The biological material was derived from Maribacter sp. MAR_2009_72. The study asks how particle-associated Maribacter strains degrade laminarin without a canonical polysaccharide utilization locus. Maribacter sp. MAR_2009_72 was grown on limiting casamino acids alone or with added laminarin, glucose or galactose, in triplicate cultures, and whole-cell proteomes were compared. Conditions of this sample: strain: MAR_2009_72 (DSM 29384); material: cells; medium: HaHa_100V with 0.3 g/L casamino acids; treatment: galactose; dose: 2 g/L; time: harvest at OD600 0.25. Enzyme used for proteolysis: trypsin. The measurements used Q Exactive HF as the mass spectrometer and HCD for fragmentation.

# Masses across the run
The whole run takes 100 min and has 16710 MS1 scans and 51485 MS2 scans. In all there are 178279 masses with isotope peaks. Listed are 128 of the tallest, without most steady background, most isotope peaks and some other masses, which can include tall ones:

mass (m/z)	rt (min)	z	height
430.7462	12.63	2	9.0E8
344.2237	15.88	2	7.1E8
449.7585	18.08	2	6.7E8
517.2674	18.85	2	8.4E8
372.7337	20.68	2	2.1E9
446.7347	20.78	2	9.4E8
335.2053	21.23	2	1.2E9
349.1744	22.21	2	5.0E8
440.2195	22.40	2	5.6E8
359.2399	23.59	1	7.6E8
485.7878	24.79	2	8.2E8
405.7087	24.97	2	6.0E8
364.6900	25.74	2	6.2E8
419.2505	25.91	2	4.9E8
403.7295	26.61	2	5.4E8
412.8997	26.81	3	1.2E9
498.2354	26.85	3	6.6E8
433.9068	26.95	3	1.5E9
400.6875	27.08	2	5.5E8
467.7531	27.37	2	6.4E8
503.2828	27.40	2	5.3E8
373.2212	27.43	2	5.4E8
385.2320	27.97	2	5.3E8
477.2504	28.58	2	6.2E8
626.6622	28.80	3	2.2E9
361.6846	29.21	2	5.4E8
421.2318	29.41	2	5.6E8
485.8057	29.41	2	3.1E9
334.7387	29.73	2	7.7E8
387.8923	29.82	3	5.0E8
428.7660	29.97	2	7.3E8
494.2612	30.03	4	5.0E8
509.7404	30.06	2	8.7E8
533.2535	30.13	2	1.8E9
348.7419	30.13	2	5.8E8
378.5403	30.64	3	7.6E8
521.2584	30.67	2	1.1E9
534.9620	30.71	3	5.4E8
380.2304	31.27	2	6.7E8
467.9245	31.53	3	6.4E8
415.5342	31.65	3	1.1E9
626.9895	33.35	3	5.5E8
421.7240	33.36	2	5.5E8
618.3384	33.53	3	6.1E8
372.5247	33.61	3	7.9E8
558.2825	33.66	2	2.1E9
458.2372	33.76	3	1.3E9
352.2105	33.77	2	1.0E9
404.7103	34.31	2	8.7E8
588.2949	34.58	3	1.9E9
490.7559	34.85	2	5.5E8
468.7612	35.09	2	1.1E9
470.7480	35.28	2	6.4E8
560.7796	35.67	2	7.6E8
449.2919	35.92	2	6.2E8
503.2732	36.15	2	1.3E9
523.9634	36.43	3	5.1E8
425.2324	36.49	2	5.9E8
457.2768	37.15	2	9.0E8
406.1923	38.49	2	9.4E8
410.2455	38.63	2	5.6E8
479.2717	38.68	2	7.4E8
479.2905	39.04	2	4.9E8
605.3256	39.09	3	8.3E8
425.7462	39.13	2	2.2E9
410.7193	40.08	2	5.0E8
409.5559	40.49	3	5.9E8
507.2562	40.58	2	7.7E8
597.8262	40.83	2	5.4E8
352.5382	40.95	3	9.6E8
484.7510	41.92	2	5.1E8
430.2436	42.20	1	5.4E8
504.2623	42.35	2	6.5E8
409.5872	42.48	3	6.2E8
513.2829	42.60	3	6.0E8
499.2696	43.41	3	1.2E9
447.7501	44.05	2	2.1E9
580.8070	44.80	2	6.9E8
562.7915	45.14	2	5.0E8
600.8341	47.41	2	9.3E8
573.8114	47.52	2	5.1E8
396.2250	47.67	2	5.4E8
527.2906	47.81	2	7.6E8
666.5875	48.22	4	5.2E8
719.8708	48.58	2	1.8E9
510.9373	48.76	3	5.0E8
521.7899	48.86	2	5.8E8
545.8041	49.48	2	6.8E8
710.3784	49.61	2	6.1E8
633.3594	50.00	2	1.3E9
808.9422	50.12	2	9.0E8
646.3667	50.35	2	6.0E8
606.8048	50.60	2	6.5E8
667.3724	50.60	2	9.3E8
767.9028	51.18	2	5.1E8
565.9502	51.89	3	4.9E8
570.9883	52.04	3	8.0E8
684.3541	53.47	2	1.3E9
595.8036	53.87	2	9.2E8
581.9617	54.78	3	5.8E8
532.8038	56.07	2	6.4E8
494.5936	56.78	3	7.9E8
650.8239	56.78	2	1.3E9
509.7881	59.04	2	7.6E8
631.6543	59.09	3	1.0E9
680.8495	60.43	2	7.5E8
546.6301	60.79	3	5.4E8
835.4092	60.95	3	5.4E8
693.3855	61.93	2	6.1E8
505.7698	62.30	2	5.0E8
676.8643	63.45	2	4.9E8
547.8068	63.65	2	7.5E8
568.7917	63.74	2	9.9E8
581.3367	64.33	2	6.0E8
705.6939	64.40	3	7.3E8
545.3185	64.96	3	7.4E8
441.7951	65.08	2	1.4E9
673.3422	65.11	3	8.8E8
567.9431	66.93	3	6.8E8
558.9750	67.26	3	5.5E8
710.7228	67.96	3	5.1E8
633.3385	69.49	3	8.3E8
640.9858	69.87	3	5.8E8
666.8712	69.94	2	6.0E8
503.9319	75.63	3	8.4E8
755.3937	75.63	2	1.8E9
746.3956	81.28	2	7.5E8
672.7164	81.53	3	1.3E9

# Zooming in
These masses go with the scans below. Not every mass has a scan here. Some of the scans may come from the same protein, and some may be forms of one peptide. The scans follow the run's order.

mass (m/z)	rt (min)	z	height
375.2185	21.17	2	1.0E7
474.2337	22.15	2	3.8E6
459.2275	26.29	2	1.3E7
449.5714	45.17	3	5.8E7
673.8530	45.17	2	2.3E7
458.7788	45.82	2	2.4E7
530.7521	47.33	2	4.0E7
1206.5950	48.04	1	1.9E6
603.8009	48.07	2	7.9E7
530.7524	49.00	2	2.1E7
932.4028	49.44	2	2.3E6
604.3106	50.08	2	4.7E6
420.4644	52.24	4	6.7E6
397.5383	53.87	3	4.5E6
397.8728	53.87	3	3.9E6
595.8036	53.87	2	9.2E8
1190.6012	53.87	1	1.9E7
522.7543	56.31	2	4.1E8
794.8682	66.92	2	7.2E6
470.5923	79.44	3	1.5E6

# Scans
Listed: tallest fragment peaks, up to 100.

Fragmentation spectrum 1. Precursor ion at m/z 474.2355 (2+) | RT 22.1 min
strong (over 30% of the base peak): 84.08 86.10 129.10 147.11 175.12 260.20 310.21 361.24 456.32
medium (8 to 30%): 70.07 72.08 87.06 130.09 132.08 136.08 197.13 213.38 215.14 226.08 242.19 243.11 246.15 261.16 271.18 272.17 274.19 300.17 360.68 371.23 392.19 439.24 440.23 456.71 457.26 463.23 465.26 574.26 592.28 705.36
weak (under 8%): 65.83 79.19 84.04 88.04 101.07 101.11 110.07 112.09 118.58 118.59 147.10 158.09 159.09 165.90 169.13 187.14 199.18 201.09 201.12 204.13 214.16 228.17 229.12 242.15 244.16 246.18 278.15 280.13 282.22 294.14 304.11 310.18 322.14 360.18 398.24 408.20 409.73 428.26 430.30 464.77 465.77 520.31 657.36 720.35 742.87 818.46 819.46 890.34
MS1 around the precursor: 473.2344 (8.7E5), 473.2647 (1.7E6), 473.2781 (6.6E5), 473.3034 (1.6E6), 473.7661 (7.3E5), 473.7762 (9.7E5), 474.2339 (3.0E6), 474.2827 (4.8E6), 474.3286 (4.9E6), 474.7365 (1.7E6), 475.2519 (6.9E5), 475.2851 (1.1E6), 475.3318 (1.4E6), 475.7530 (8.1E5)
Sequence: NQIEAMGGK
Match probability: 0.99
Fragment matches: y1-H2O 129.10, K-NH3 immonium 84.08, y1 147.11, L/I immonium 86.10, y1-NH3 130.09, y7 705.36, b2 243.11, y6 592.28, b2-NH3 226.08, y3 261.16, y5 463.23, a1 87.06, y6-H2O 574.26, y4 392.19, K immonium 101.11, E-H2O immonium 84.04, y2 204.13, y8-H2O 2+ 408.20, Q immonium 101.07

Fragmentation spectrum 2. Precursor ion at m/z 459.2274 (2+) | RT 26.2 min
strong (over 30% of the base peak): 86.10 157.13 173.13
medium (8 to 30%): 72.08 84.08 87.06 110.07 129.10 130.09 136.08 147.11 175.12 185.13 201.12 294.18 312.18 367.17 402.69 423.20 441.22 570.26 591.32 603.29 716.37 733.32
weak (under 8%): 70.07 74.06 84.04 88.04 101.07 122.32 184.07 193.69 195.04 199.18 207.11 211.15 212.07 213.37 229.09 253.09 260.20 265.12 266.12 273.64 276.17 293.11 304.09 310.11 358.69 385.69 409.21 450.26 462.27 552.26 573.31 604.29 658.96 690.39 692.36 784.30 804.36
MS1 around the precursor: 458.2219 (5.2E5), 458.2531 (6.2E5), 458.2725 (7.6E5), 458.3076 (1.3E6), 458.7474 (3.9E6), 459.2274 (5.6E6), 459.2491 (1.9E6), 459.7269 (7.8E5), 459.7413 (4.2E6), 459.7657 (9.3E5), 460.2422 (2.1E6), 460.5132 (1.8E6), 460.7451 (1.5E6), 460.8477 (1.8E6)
Sequence: LAYEEHR
Match probability: 0.99
Protein: Starch-binding associating with outer membrane (SAMN05192545_3171, A0ABY0UVZ4, Maribacter dokdonensis)
Fragment matches: L/I immonium 86.10, a2 157.13, Y immonium 136.08, y4 570.26, y5 733.32, b2 185.13, y2 312.18, y5 2+ 367.17, y3 441.22, y6 2+ 402.69, H immonium 110.07, y1 175.12, y6 804.36, E-H2O immonium 84.04, internal-YE-CO 265.12, internal-YE 293.11

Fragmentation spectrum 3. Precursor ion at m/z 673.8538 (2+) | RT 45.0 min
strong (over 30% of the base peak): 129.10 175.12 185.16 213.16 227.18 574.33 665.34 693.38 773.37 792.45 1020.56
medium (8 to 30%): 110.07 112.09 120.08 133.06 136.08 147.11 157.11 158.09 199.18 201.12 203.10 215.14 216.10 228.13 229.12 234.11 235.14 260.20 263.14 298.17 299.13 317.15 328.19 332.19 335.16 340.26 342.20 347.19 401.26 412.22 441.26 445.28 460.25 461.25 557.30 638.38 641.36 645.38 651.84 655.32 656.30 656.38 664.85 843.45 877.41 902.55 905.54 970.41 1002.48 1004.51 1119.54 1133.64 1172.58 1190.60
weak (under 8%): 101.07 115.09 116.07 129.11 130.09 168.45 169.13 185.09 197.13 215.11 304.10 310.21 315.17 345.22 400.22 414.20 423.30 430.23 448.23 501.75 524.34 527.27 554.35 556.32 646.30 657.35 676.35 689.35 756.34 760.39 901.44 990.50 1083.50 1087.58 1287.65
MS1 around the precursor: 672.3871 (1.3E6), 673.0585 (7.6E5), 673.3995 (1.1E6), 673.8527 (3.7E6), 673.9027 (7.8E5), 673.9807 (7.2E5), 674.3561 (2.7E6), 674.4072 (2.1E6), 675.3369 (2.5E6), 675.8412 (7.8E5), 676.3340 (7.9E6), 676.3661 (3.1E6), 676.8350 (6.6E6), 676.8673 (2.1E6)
Sequence: RWMIADQTLGR
Match probability: 0.99
Protein: Starch-binding associating with outer membrane (SAMN05192545_3171, A0ABY0UVZ4, Maribacter dokdonensis)
Fragment matches: p-NH3 2+ 665.34, y1 175.12, b6 773.37, y5 574.33, y10 1190.60, y1-H2O 157.11, R-NH3 immonium 112.09, y1-NH3 158.09, p-H2O 2+ 664.85, b10 1172.58, y9 1004.51, b8 1002.48, y5-NH3 557.30, b6-NH3 756.34, y6 689.35, internal-QTLG 400.22, y3 345.22, Q immonium 101.07, y2-NH3 215.11, b7 901.44, b8 2+ 501.75, y5-H2O 556.32, y7 760.39, a1 129.11
Likely interfering peptide: VIIDIVPNHVAR (2+, m/z 673.40): b2 213.16, b5 554.35, y6 693.38, y7 792.45, y9 1020.56, y10 1133.64

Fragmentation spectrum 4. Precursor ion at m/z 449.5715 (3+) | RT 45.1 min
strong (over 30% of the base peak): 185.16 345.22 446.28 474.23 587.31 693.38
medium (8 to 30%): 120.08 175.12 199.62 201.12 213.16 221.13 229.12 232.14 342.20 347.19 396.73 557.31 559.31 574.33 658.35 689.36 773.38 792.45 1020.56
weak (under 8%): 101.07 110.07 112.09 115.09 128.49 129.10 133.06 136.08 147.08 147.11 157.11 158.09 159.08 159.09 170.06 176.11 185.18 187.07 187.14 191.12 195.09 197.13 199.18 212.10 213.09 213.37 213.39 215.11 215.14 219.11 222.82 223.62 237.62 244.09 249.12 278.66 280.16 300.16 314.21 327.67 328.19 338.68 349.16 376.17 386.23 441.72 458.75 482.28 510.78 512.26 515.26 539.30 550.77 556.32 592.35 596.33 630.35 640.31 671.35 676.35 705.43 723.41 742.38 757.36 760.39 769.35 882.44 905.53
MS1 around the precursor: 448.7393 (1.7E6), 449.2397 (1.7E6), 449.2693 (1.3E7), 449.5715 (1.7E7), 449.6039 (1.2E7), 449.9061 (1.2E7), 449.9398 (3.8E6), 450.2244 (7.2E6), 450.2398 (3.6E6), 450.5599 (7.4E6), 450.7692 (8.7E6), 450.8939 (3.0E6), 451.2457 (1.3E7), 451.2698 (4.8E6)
Same neutral mass as scan 3, at another charge and at about the same time. Shared peaks include that scan's b6, y1, y3, y5, y6 and y7.
Sequence: RWMIADQTLGR
Match probability: 0.99
Protein: Starch-binding associating with outer membrane (SAMN05192545_3171, A0ABY0UVZ4, Maribacter dokdonensis)
Fragment matches: b3 474.23, b4 587.31, y4 446.28, y3 345.22, a4 559.31, y2 232.14, y1 175.12, b5 658.35, b6 773.38, y5-NH3 557.31, y5 574.33, y6 689.36, Q immonium 101.07, a5 630.35, y7 760.39, y5-H2O 556.32, y2-NH3 215.11, y5-H2O 2+ 278.66, y1-NH3 158.09, y6-H2O 671.35, R-NH3 immonium 112.09, y7-H2O 742.38, W immonium 159.09, b3 2+ 237.62, internal-IAD 300.16, y1-H2O 157.11
Likely interfering peptide: VIIDIVPNHVAR (3+, m/z 449.27): b2 213.16, y4 482.28, y5 596.33, y6 693.38, y7 792.45, y8 905.53, y9 1020.56

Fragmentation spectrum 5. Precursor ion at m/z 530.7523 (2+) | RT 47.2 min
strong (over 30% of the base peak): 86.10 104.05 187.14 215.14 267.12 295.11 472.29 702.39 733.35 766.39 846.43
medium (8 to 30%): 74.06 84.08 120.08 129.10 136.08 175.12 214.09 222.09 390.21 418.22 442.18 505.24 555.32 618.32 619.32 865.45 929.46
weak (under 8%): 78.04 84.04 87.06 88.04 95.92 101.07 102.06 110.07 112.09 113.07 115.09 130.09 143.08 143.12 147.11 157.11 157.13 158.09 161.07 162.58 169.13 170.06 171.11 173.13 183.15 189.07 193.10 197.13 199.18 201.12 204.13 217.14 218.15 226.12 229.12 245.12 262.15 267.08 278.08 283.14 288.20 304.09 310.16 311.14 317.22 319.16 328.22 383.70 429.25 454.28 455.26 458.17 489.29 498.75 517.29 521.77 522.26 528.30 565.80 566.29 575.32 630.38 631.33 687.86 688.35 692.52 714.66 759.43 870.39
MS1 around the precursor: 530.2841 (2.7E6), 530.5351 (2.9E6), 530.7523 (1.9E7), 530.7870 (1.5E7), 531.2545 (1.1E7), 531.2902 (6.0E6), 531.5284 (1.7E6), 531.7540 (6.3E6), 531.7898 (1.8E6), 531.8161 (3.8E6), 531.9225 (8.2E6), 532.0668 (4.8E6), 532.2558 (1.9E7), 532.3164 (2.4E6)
Sequence: MYFM[Oxidation]PLSR
Match probability: 0.70
Next best: MYFM[Oxidation]PISR, probability 0.25
Mass alone cannot separate the I and L versions.
Protein: Starch-binding associating with outer membrane (SAMN05192545_3171, A0ABY0UVZ4, Maribacter dokdonensis)
Fragment matches (top candidate): a2 267.12, y4 472.29, L/I immonium 86.10, y6-CH4SO 702.39, M immonium 104.05, y6 766.39, b2 295.11, Y immonium 136.08, y5 619.32, F immonium 120.08, y5-CH4SO 555.32, y1 175.12, b3 442.18, y7 929.46, internal-YF-CO 283.14, p-CH4SO 2+ 498.75, y4-NH3 455.26, y6 2+ 383.70, internal-LS 201.12, y2 262.15, y5 2+ 310.16, R-NH3 immonium 112.09, internal-YFM[Oxidation] 458.17, internal-YF 311.14, y4-H2O 454.28, internal-LS-CO 173.13, y2-NH3 245.12, y1-H2O 157.11, y1-NH3 158.09

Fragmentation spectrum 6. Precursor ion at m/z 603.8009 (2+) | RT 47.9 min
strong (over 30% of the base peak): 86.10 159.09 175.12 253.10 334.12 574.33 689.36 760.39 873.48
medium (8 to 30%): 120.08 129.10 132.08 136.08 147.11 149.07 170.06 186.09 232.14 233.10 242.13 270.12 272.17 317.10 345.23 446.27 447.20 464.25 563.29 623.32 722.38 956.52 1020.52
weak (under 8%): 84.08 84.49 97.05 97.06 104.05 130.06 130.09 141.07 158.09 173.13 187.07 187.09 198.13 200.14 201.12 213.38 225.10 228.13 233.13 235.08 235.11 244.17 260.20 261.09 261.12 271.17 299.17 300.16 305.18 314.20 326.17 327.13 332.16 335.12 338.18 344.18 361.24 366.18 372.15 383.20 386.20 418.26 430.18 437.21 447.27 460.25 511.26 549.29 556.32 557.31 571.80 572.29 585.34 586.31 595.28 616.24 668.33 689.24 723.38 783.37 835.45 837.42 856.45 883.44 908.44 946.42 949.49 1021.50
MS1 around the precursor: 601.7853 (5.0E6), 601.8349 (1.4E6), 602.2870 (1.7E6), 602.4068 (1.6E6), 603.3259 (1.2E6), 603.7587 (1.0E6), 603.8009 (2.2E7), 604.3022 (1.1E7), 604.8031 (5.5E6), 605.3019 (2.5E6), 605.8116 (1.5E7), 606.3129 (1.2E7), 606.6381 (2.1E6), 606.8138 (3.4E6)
Relative to scan 4, this peptide measures about 140.11 Da lighter. Shared peaks include scan 4's y1, y2, y3, y4, y5, y6 and y7. Shifted by that mass: that scan's b3 to 334.12 (b2 here), b4 to 447.20 (b3 here).
Sequence: WM[Oxidation]IADQTLGR
Match probability: 0.99
Protein: Starch-binding associating with outer membrane (SAMN05192545_3171, A0ABY0UVZ4, Maribacter dokdonensis)
Fragment matches: y8 873.48, y7 760.39, W immonium 159.09, b2 334.12, y1 175.12, y6 689.36, L/I immonium 86.10, y5 574.33, y9-CH4SO 956.52, y2 232.14, y4 446.27, y9 1020.52, b2-CH4SO 270.12, y3 345.23, b3 447.20, p-CH4SO 2+ 571.80, y5-NH3 557.31, M immonium 104.05, y1-NH3 158.09, p-NH3 2+ 595.28, internal-AD 187.07, y8-NH3 856.45, y5-H2O 556.32, internal-M[Oxidation]IA 332.16, internal-IAD 300.16

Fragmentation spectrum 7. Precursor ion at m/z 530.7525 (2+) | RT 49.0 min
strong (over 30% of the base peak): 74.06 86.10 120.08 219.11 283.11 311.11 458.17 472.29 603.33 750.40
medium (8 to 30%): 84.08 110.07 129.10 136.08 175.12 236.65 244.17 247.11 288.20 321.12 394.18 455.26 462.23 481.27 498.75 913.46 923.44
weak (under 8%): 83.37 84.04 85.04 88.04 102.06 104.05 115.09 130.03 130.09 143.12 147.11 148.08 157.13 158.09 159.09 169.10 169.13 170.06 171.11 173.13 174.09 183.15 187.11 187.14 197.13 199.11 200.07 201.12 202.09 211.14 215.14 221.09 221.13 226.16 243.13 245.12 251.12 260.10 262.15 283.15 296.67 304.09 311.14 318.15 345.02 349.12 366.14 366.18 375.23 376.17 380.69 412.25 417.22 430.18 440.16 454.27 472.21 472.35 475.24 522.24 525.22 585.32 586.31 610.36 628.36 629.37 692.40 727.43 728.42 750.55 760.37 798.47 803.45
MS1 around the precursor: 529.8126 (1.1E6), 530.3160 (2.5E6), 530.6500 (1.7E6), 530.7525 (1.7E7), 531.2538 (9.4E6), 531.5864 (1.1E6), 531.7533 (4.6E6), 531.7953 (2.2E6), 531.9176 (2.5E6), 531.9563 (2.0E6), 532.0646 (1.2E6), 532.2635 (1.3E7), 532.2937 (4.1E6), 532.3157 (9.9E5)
Sequence: M[Oxidation]YFMPLSR
Match probability: 0.70
Next best: M[Oxidation]YFMPISR, probability 0.25
Mass alone cannot separate the I and L versions.
Protein: Starch-binding associating with outer membrane (SAMN05192545_3171, A0ABY0UVZ4, Maribacter dokdonensis)
Fragment matches (top candidate): y4 472.29, y6 750.40, a2 283.11, y5 603.33, b3 458.17, L/I immonium 86.10, b2 311.11, F immonium 120.08, y1 175.12, p-CH4SO 2+ 498.75, Y immonium 136.08, b3-CH4SO 394.18, y7 913.46, y4-NH3 455.26, y4 2+ 236.65, b2-CH4SO 247.11, internal-PL-CO 183.15, internal-PL 211.14, y2-NH3 245.12, y2 262.15, y3 375.23, internal-LS 201.12, M immonium 104.05, b4-CH4SO 525.22, y1-NH3 158.09, b3-H2O 440.16, p-NH3 2+ 522.24, y5-H2O 585.32, a3 430.18, internal-LS-CO 173.13

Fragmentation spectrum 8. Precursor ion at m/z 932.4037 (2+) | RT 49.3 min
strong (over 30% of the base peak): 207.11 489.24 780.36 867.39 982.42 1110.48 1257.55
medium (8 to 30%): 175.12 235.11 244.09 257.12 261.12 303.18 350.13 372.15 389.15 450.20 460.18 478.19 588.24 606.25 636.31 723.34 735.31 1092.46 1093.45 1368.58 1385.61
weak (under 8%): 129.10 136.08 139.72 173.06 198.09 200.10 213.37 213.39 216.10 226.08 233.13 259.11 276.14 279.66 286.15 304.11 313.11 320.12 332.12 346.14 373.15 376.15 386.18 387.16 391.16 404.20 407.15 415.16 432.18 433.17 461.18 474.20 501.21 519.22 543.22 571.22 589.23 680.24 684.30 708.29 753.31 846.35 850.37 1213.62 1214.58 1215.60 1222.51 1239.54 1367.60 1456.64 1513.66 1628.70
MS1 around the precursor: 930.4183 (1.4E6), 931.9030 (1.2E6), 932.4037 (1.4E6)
Sequence: SFDGAQFQDSGSFGEQR at M+1
Match probability: 0.99
Fragment matches: y11 1257.55, y9 982.42, y10 1110.48, y8 867.39, a2 207.11, y4 489.24, y7 780.36, y12 1385.61, y2 303.18, b5-H2O 460.18, y12-NH3 1368.58, internal-QD 244.09, y5 636.31, y6 723.34, y10-NH3 1093.45, b2 235.11, b5 478.19, b3 350.13, b4-H2O 389.15, y1 175.12, b6 606.25, b6-H2O 588.24, internal-DGAQ 372.15, a5 450.20, y10-H2O 1092.46, b7-H2O 735.31, internal-GAQ 257.12, internal-DG 173.06, b7 753.31, internal-FDG 320.12, y13 1456.64, y14 1513.66, y15 1628.70, y12-H2O 1367.60, b4 407.15, internal-QFQD 519.22, internal-AQ 200.10, y11-H2O 1239.54, internal-QFQ 404.20, y12-H2O 2+ 684.30, y8-NH3 850.37, internal-QF 276.14, b3-H2O 332.12, internal-QD-CO 216.10, internal-FQD 391.16, y2-NH3 286.15

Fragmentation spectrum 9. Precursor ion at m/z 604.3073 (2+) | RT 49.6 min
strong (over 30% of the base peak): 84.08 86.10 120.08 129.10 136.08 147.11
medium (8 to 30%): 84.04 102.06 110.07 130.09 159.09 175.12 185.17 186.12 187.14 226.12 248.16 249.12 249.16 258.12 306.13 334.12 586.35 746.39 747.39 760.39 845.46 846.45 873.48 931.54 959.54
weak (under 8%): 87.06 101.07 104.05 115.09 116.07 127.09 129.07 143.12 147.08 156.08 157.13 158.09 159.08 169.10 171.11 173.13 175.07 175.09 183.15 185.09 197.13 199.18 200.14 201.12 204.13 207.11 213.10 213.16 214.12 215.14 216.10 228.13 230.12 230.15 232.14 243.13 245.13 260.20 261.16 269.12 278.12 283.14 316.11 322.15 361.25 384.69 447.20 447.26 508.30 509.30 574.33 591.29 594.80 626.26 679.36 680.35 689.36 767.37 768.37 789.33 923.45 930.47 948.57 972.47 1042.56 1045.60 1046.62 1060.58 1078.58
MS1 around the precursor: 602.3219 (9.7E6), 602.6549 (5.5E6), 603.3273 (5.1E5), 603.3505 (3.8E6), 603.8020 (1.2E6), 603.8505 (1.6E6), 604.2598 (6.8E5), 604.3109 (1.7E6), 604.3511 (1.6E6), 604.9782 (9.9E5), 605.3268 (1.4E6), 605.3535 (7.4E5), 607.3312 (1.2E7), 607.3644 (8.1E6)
Sequence: WM[Oxidation]IADQTLGR at M+1
Match probability: 0.50
Next best: something unlisted, probability 0.50
Protein: Starch-binding associating with outer membrane (SAMN05192545_3171, A0ABY0UVZ4, Maribacter dokdonensis), if the peptide is right
Fragment matches: L/I immonium 86.10, y8 873.48, y7 760.39, y1 175.12, a2 306.13, W immonium 159.09, Q-NH3 immonium 84.04, b2 334.12, y5 574.33, M immonium 104.05, Q immonium 101.07, y6 689.36, y1-NH3 158.09, b2-H2O 316.11, y2 232.14, b3 447.20

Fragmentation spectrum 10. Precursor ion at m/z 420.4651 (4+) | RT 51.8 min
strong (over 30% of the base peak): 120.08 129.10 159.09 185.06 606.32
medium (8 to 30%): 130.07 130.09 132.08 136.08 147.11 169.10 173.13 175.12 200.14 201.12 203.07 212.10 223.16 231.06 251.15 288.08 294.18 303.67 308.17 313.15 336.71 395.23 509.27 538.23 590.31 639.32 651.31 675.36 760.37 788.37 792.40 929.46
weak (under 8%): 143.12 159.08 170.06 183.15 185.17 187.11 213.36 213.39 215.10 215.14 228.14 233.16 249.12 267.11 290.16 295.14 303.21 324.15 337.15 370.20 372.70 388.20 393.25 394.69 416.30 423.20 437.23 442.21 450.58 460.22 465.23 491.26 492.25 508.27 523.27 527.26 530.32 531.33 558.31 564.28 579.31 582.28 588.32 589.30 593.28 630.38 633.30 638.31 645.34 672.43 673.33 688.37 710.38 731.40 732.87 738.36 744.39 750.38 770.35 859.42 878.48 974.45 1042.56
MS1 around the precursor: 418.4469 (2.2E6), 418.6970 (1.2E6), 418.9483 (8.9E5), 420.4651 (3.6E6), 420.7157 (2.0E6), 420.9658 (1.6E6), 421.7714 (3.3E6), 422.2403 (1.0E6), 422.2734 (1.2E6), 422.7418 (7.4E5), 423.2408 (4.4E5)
Sequence: VDDGIHLHWPNTFK
Match probability: 0.99
Fragment matches: W immonium 159.09, y5 606.32, F immonium 120.08, y1-H2O 129.10, y1 147.11, y6 792.40, internal-IH 251.15, internal-DD-CO 203.07, y1-NH3 130.09, internal-DD 231.06, internal-DDG 288.08, y9 2+ 590.31, y7 929.46, y4 509.27, y11 2+ 675.36, internal-PNT 313.15, y5 2+ 303.67, y3 395.23, internal-IH-CO 223.16, internal-GIH 308.17, y2 294.18, internal-PN 212.10, y6-NH3 2+ 388.20, internal-PNT-H2O 295.14, y11 3+ 450.58, y7 2+ 465.23, y5-H2O 588.32, y5-NH3 589.30, b2 215.10, a2 187.11, y13 3+ 527.26, internal-HW 324.15, y4-NH3 492.25, internal-DGIH 423.20, b7 750.38, y8 1042.56, internal-LHW 437.23, y4-H2O 491.26, internal-PNTF 460.22, internal-TF 249.12, y12 2+ 732.87

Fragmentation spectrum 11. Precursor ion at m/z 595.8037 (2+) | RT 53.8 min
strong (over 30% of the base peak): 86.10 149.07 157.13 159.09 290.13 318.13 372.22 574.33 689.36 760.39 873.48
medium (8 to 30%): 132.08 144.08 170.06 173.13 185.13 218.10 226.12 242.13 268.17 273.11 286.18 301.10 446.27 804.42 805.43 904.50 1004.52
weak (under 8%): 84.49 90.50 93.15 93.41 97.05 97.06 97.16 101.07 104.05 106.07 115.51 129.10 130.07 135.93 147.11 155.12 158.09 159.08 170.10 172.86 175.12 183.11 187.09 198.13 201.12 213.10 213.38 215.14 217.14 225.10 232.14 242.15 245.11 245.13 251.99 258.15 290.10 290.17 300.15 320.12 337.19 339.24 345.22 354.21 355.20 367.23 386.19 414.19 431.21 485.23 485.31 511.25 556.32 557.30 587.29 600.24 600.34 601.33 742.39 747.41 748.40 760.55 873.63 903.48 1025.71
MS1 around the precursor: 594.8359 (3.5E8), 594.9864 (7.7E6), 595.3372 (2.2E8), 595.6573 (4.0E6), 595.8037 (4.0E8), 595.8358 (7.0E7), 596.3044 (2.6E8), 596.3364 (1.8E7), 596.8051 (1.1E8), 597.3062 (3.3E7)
Against scan 6, the neutral mass is about 15.99 Da lighter. The peaks in common include that scan's y1, y2, y3, y4, y5, y6, y7 and y8. Moved by the same mass: that scan's b2 to 318.13, b3 to 431.21, y9 to 1004.52.
Sequence: WMIADQTLGR
Match probability: 0.99
Protein: Starch-binding associating with outer membrane (SAMN05192545_3171, A0ABY0UVZ4, Maribacter dokdonensis)
Fragment matches: y8 873.48, y7 760.39, a2 290.13, W immonium 159.09, b2 318.13, y5 574.33, y6 689.36, L/I immonium 86.10, y9 1004.52, y4 446.27, y2 232.14, y1 175.12, y3 345.22, y5-NH3 557.30, p-NH3 2+ 587.29, b3 431.21, y5-H2O 556.32, Q immonium 101.07, y7-H2O 742.39, internal-IAD 300.15, internal-TL 215.14, y1-NH3 158.09, M immonium 104.05
Likely interfering peptide: ALTVGFDLPQK (2+, m/z 594.84): y1 147.11, b2 185.13, b3 286.18, y3 372.22, y4 485.31, y5 600.34, y7 804.42

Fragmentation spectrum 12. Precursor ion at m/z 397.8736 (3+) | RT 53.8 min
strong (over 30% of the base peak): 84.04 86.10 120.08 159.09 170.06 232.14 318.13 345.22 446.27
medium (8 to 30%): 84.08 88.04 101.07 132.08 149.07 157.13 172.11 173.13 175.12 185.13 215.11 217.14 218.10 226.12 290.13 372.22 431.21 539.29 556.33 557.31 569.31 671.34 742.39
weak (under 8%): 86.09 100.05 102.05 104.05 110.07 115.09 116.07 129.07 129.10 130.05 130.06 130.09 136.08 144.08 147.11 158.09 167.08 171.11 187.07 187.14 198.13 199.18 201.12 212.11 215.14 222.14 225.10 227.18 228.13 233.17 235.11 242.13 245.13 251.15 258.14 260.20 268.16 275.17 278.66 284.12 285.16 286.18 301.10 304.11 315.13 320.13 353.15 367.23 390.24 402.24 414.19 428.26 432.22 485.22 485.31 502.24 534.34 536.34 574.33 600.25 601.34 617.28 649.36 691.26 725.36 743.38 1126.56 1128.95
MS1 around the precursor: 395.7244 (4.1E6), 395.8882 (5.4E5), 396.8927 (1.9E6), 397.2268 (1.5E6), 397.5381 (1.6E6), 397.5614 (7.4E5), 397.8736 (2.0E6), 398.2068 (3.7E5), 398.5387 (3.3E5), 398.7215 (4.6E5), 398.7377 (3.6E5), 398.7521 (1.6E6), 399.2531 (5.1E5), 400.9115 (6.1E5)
Sequence: WMIADQTLGR at M+1
Match probability: 0.99
Protein: Starch-binding associating with outer membrane (SAMN05192545_3171, A0ABY0UVZ4, Maribacter dokdonensis)
Fragment matches: L/I immonium 86.10, y2 232.14, y3 345.22, Q-NH3 immonium 84.04, W immonium 159.09, b2 318.13, y4 446.27, internal-MI-CO 217.14, a2 290.13, y1 175.12, y7-H2O 742.39, internal-IA-CO 157.13, D immonium 88.04, y5-NH3 557.31, Q immonium 101.07, internal-IA 185.13, y2-NH3 215.11, b3 431.21, y6-H2O 671.34, y1-NH3 158.09, M immonium 104.05, b5 617.28, internal-TL-CO 187.14, internal-TL 215.14, internal-MI 245.13, y5-H2O 2+ 278.66, b4 502.24, y5 574.33, y4-H2O 428.26, internal-AD 187.07, internal-ADQ 315.13, internal-LG 171.11

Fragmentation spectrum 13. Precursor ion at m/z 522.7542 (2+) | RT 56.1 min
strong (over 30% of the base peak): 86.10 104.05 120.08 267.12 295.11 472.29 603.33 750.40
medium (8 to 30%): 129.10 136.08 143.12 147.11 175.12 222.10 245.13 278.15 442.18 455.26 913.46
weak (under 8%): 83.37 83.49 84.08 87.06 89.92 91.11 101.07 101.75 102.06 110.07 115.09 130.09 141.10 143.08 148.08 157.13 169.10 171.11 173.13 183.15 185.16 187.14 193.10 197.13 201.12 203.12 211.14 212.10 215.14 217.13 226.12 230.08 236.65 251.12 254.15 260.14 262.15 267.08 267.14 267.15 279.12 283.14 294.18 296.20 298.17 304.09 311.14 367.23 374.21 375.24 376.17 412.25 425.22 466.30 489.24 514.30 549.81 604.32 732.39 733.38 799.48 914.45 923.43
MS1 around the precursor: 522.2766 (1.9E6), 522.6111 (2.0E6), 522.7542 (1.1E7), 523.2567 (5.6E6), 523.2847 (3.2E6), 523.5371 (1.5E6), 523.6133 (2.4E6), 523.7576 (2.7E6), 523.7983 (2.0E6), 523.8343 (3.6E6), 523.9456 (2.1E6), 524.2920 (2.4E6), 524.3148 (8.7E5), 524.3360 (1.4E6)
Sequence: MYFMPLSR
Match probability: 0.70
Next best: MYFMPISR, probability 0.25
Mass alone cannot separate the I and L versions.
Protein: Starch-binding associating with outer membrane (SAMN05192545_3171, A0ABY0UVZ4, Maribacter dokdonensis)
Fragment matches (top candidate): a2 267.12, y6 750.40, y4 472.29, L/I immonium 86.10, F immonium 120.08, M immonium 104.05, b2 295.11, y5 603.33, Y immonium 136.08, y7 913.46, y1 175.12, b3 442.18, y4-NH3 455.26, y4 2+ 236.65, internal-YF-CO 283.14, internal-FMP 376.17, internal-FM-CO 251.12, internal-YF 311.14, internal-FM 279.12, internal-LS 201.12, internal-PL-CO 183.15, internal-PL 211.14, y6-H2O 732.39, internal-LS-CO 173.13, y3 375.24, y2 262.15, internal-PLS 298.17

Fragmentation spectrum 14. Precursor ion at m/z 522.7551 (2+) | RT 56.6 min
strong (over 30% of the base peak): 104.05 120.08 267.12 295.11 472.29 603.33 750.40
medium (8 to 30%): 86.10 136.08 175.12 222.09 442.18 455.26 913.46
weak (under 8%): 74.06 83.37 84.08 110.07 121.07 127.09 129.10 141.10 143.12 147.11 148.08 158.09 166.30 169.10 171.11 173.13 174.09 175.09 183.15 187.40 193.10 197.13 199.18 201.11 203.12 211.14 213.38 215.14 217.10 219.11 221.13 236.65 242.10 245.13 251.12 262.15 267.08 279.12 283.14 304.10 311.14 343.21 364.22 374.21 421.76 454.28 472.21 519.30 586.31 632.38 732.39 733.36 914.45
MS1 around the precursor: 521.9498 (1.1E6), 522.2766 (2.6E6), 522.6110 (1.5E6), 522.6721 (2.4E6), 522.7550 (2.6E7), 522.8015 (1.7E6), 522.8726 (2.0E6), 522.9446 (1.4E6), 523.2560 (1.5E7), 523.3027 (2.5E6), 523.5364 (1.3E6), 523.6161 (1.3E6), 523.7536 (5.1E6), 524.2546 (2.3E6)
Sequence: MYFMPLSR
Match probability: 0.70
Next best: MYFMPISR, probability 0.25
Mass alone cannot separate the I and L versions.
Protein: Starch-binding associating with outer membrane (SAMN05192545_3171, A0ABY0UVZ4, Maribacter dokdonensis)
Fragment matches (top candidate): a2 267.12, y6 750.40, y4 472.29, M immonium 104.05, b2 295.11, F immonium 120.08, y5 603.33, L/I immonium 86.10, Y immonium 136.08, y7 913.46, b3 442.18, y1 175.12, y4-NH3 455.26, y4 2+ 236.65, internal-YF 311.14, internal-YF-CO 283.14, internal-PL-CO 183.15, internal-FM-CO 251.12, internal-PL 211.14, internal-FM 279.12, y2-NH3 245.13, y4-H2O 454.28, y2 262.15, y6-H2O 732.39, y1-NH3 158.09

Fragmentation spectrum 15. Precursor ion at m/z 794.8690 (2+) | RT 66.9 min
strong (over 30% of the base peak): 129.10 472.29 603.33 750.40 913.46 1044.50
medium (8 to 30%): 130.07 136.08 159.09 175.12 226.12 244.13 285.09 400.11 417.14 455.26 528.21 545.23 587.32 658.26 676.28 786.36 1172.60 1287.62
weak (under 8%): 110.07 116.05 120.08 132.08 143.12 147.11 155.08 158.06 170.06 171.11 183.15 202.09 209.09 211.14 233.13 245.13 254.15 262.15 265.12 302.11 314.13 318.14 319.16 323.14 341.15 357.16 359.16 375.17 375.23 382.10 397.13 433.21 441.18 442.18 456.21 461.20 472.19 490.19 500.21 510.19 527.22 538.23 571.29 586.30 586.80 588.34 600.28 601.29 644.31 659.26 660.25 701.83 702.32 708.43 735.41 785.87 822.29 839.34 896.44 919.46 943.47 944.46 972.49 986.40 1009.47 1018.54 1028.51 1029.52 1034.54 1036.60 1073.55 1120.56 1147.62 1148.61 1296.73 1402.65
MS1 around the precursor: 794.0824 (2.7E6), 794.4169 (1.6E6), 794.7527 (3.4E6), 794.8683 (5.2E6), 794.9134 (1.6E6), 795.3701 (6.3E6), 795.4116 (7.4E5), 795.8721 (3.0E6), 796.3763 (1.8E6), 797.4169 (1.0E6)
Sequence: WDDKMYFMPISR
Match probability: 0.50
Next best: WDDKMYFMPLSR, probability 0.50
Mass alone cannot separate the I and L versions.
Protein: Starch-binding associating with outer membrane (SAMN05192545_3171, A0ABY0UVZ4, Maribacter dokdonensis)
Fragment matches (top candidate): y7 913.46, y8 1044.50, y6 750.40, y4 472.29, y5 603.33, W immonium 159.09, internal-DK 244.13, b5 676.28, Y immonium 136.08, y1 175.12, b5-H2O 658.26, b4-NH3 528.21, y4-NH3 455.26, b3 417.14, y10 1287.62, b4 545.23, y9 1172.60, p-NH3 2+ 786.36, y10 2+ 644.31, internal-DKM 375.17, y9 2+ 586.80, F immonium 120.08, b6 839.34, b2 302.11, y2 262.15, y11 1402.65, internal-DDK 359.16, internal-MYF 442.18, y11 2+ 701.83, internal-PI-CO 183.15, internal-DDKM 490.19, internal-PI 211.14, b4-H2O 527.22, y5-NH3 586.30, b7 986.40, y3 375.23, internal-DKMY 538.23, y7-NH3 896.44

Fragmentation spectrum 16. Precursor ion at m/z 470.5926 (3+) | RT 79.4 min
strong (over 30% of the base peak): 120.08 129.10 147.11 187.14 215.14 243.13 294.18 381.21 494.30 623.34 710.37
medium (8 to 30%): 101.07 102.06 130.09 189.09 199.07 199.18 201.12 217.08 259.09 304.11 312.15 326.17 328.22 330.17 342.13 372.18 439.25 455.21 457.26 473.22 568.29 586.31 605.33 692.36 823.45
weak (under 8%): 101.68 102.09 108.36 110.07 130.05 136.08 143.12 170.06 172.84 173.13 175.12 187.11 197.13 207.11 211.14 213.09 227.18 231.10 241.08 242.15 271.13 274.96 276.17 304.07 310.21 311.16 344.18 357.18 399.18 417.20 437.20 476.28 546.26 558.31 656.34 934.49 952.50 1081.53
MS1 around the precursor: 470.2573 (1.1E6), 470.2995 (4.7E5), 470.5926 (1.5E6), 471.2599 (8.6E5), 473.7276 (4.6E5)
Sequence: TLIEELSELSFK at M+1
Match probability: 0.99
Fragment matches: a2 187.14, y6 710.37, b2 215.14, y4 494.30, y3 381.21, F immonium 120.08, y1-H2O 129.10, y5 623.34, internal-IE 243.13, y2 294.18, y1 147.11, E immonium 102.06, internal-SE 217.08, internal-IEE 372.18, b5 586.31, b3 328.22, y1-NH3 130.09, b4 457.26, internal-LI-CO 199.18, internal-SE-CO 189.09, y5-H2O 605.33, internal-LS 201.12, internal-ELS-H2O 312.15, b5-H2O 568.29, y7 823.45, y6-H2O 692.36, internal-EE 259.09, internal-SE-H2O 199.07, internal-ELS 330.17, b4-H2O 439.25, b2-H2O 197.13, internal-LI 227.18, a5 558.31, y8-H2O 934.49, b3-H2O 310.21, y4-H2O 476.28, internal-EE-H2O 241.08, y8 952.50, internal-EE-CO 231.10, internal-SELS 417.20, y2-H2O 276.17, internal-LS-CO 173.13

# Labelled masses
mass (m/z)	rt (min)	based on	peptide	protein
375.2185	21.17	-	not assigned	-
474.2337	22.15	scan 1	NQIEAMGGK	-
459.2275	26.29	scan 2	LAYEEHR	Starch-binding associating with outer membrane (A0ABY0UVZ4)
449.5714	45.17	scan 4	RWMIADQTLGR	Starch-binding associating with outer membrane (A0ABY0UVZ4)
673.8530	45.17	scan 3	RWMIADQTLGR	Starch-binding associating with outer membrane (A0ABY0UVZ4)
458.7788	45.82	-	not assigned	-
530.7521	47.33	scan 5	MYFM[Oxidation]PLSR (I or L uncertain)	Starch-binding associating with outer membrane (A0ABY0UVZ4)
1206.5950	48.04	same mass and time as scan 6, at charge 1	WM[Oxidation]IADQTLGR	Starch-binding associating with outer membrane (A0ABY0UVZ4)
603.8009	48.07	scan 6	WM[Oxidation]IADQTLGR	Starch-binding associating with outer membrane (A0ABY0UVZ4)
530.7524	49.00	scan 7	M[Oxidation]YFMPLSR (I or L uncertain)	Starch-binding associating with outer membrane (A0ABY0UVZ4)
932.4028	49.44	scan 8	SFDGAQFQDSGSFGEQR at M+1	-
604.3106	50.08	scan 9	WM[Oxidation]IADQTLGR at M+1 (uncertain)	Starch-binding associating with outer membrane (A0ABY0UVZ4), if the peptide is right
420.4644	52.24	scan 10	VDDGIHLHWPNTFK	-
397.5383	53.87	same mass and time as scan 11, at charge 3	WMIADQTLGR	Starch-binding associating with outer membrane (A0ABY0UVZ4)
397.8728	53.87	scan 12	WMIADQTLGR at M+1	Starch-binding associating with outer membrane (A0ABY0UVZ4)
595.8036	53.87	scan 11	WMIADQTLGR	Starch-binding associating with outer membrane (A0ABY0UVZ4)
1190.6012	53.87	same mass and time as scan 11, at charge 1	WMIADQTLGR	Starch-binding associating with outer membrane (A0ABY0UVZ4)
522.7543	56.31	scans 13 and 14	MYFMPLSR (I or L uncertain)	Starch-binding associating with outer membrane (A0ABY0UVZ4)
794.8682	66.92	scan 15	WDDKMYFMPISR (I or L uncertain)	Starch-binding associating with outer membrane (A0ABY0UVZ4)
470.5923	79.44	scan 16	TLIEELSELSFK at M+1	-

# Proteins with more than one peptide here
- Scans 2, 3, 4, 5, 6, 7, 11, 12, 13, 14 and 15: 5 peptides of Starch-binding associating with outer membrane (SAMN05192545_3171, A0ABY0UVZ4, Maribacter dokdonensis). These scans cover residues 532-538, 544-554 and 599-610 of its 625 residues. Scan 9 may belong here too.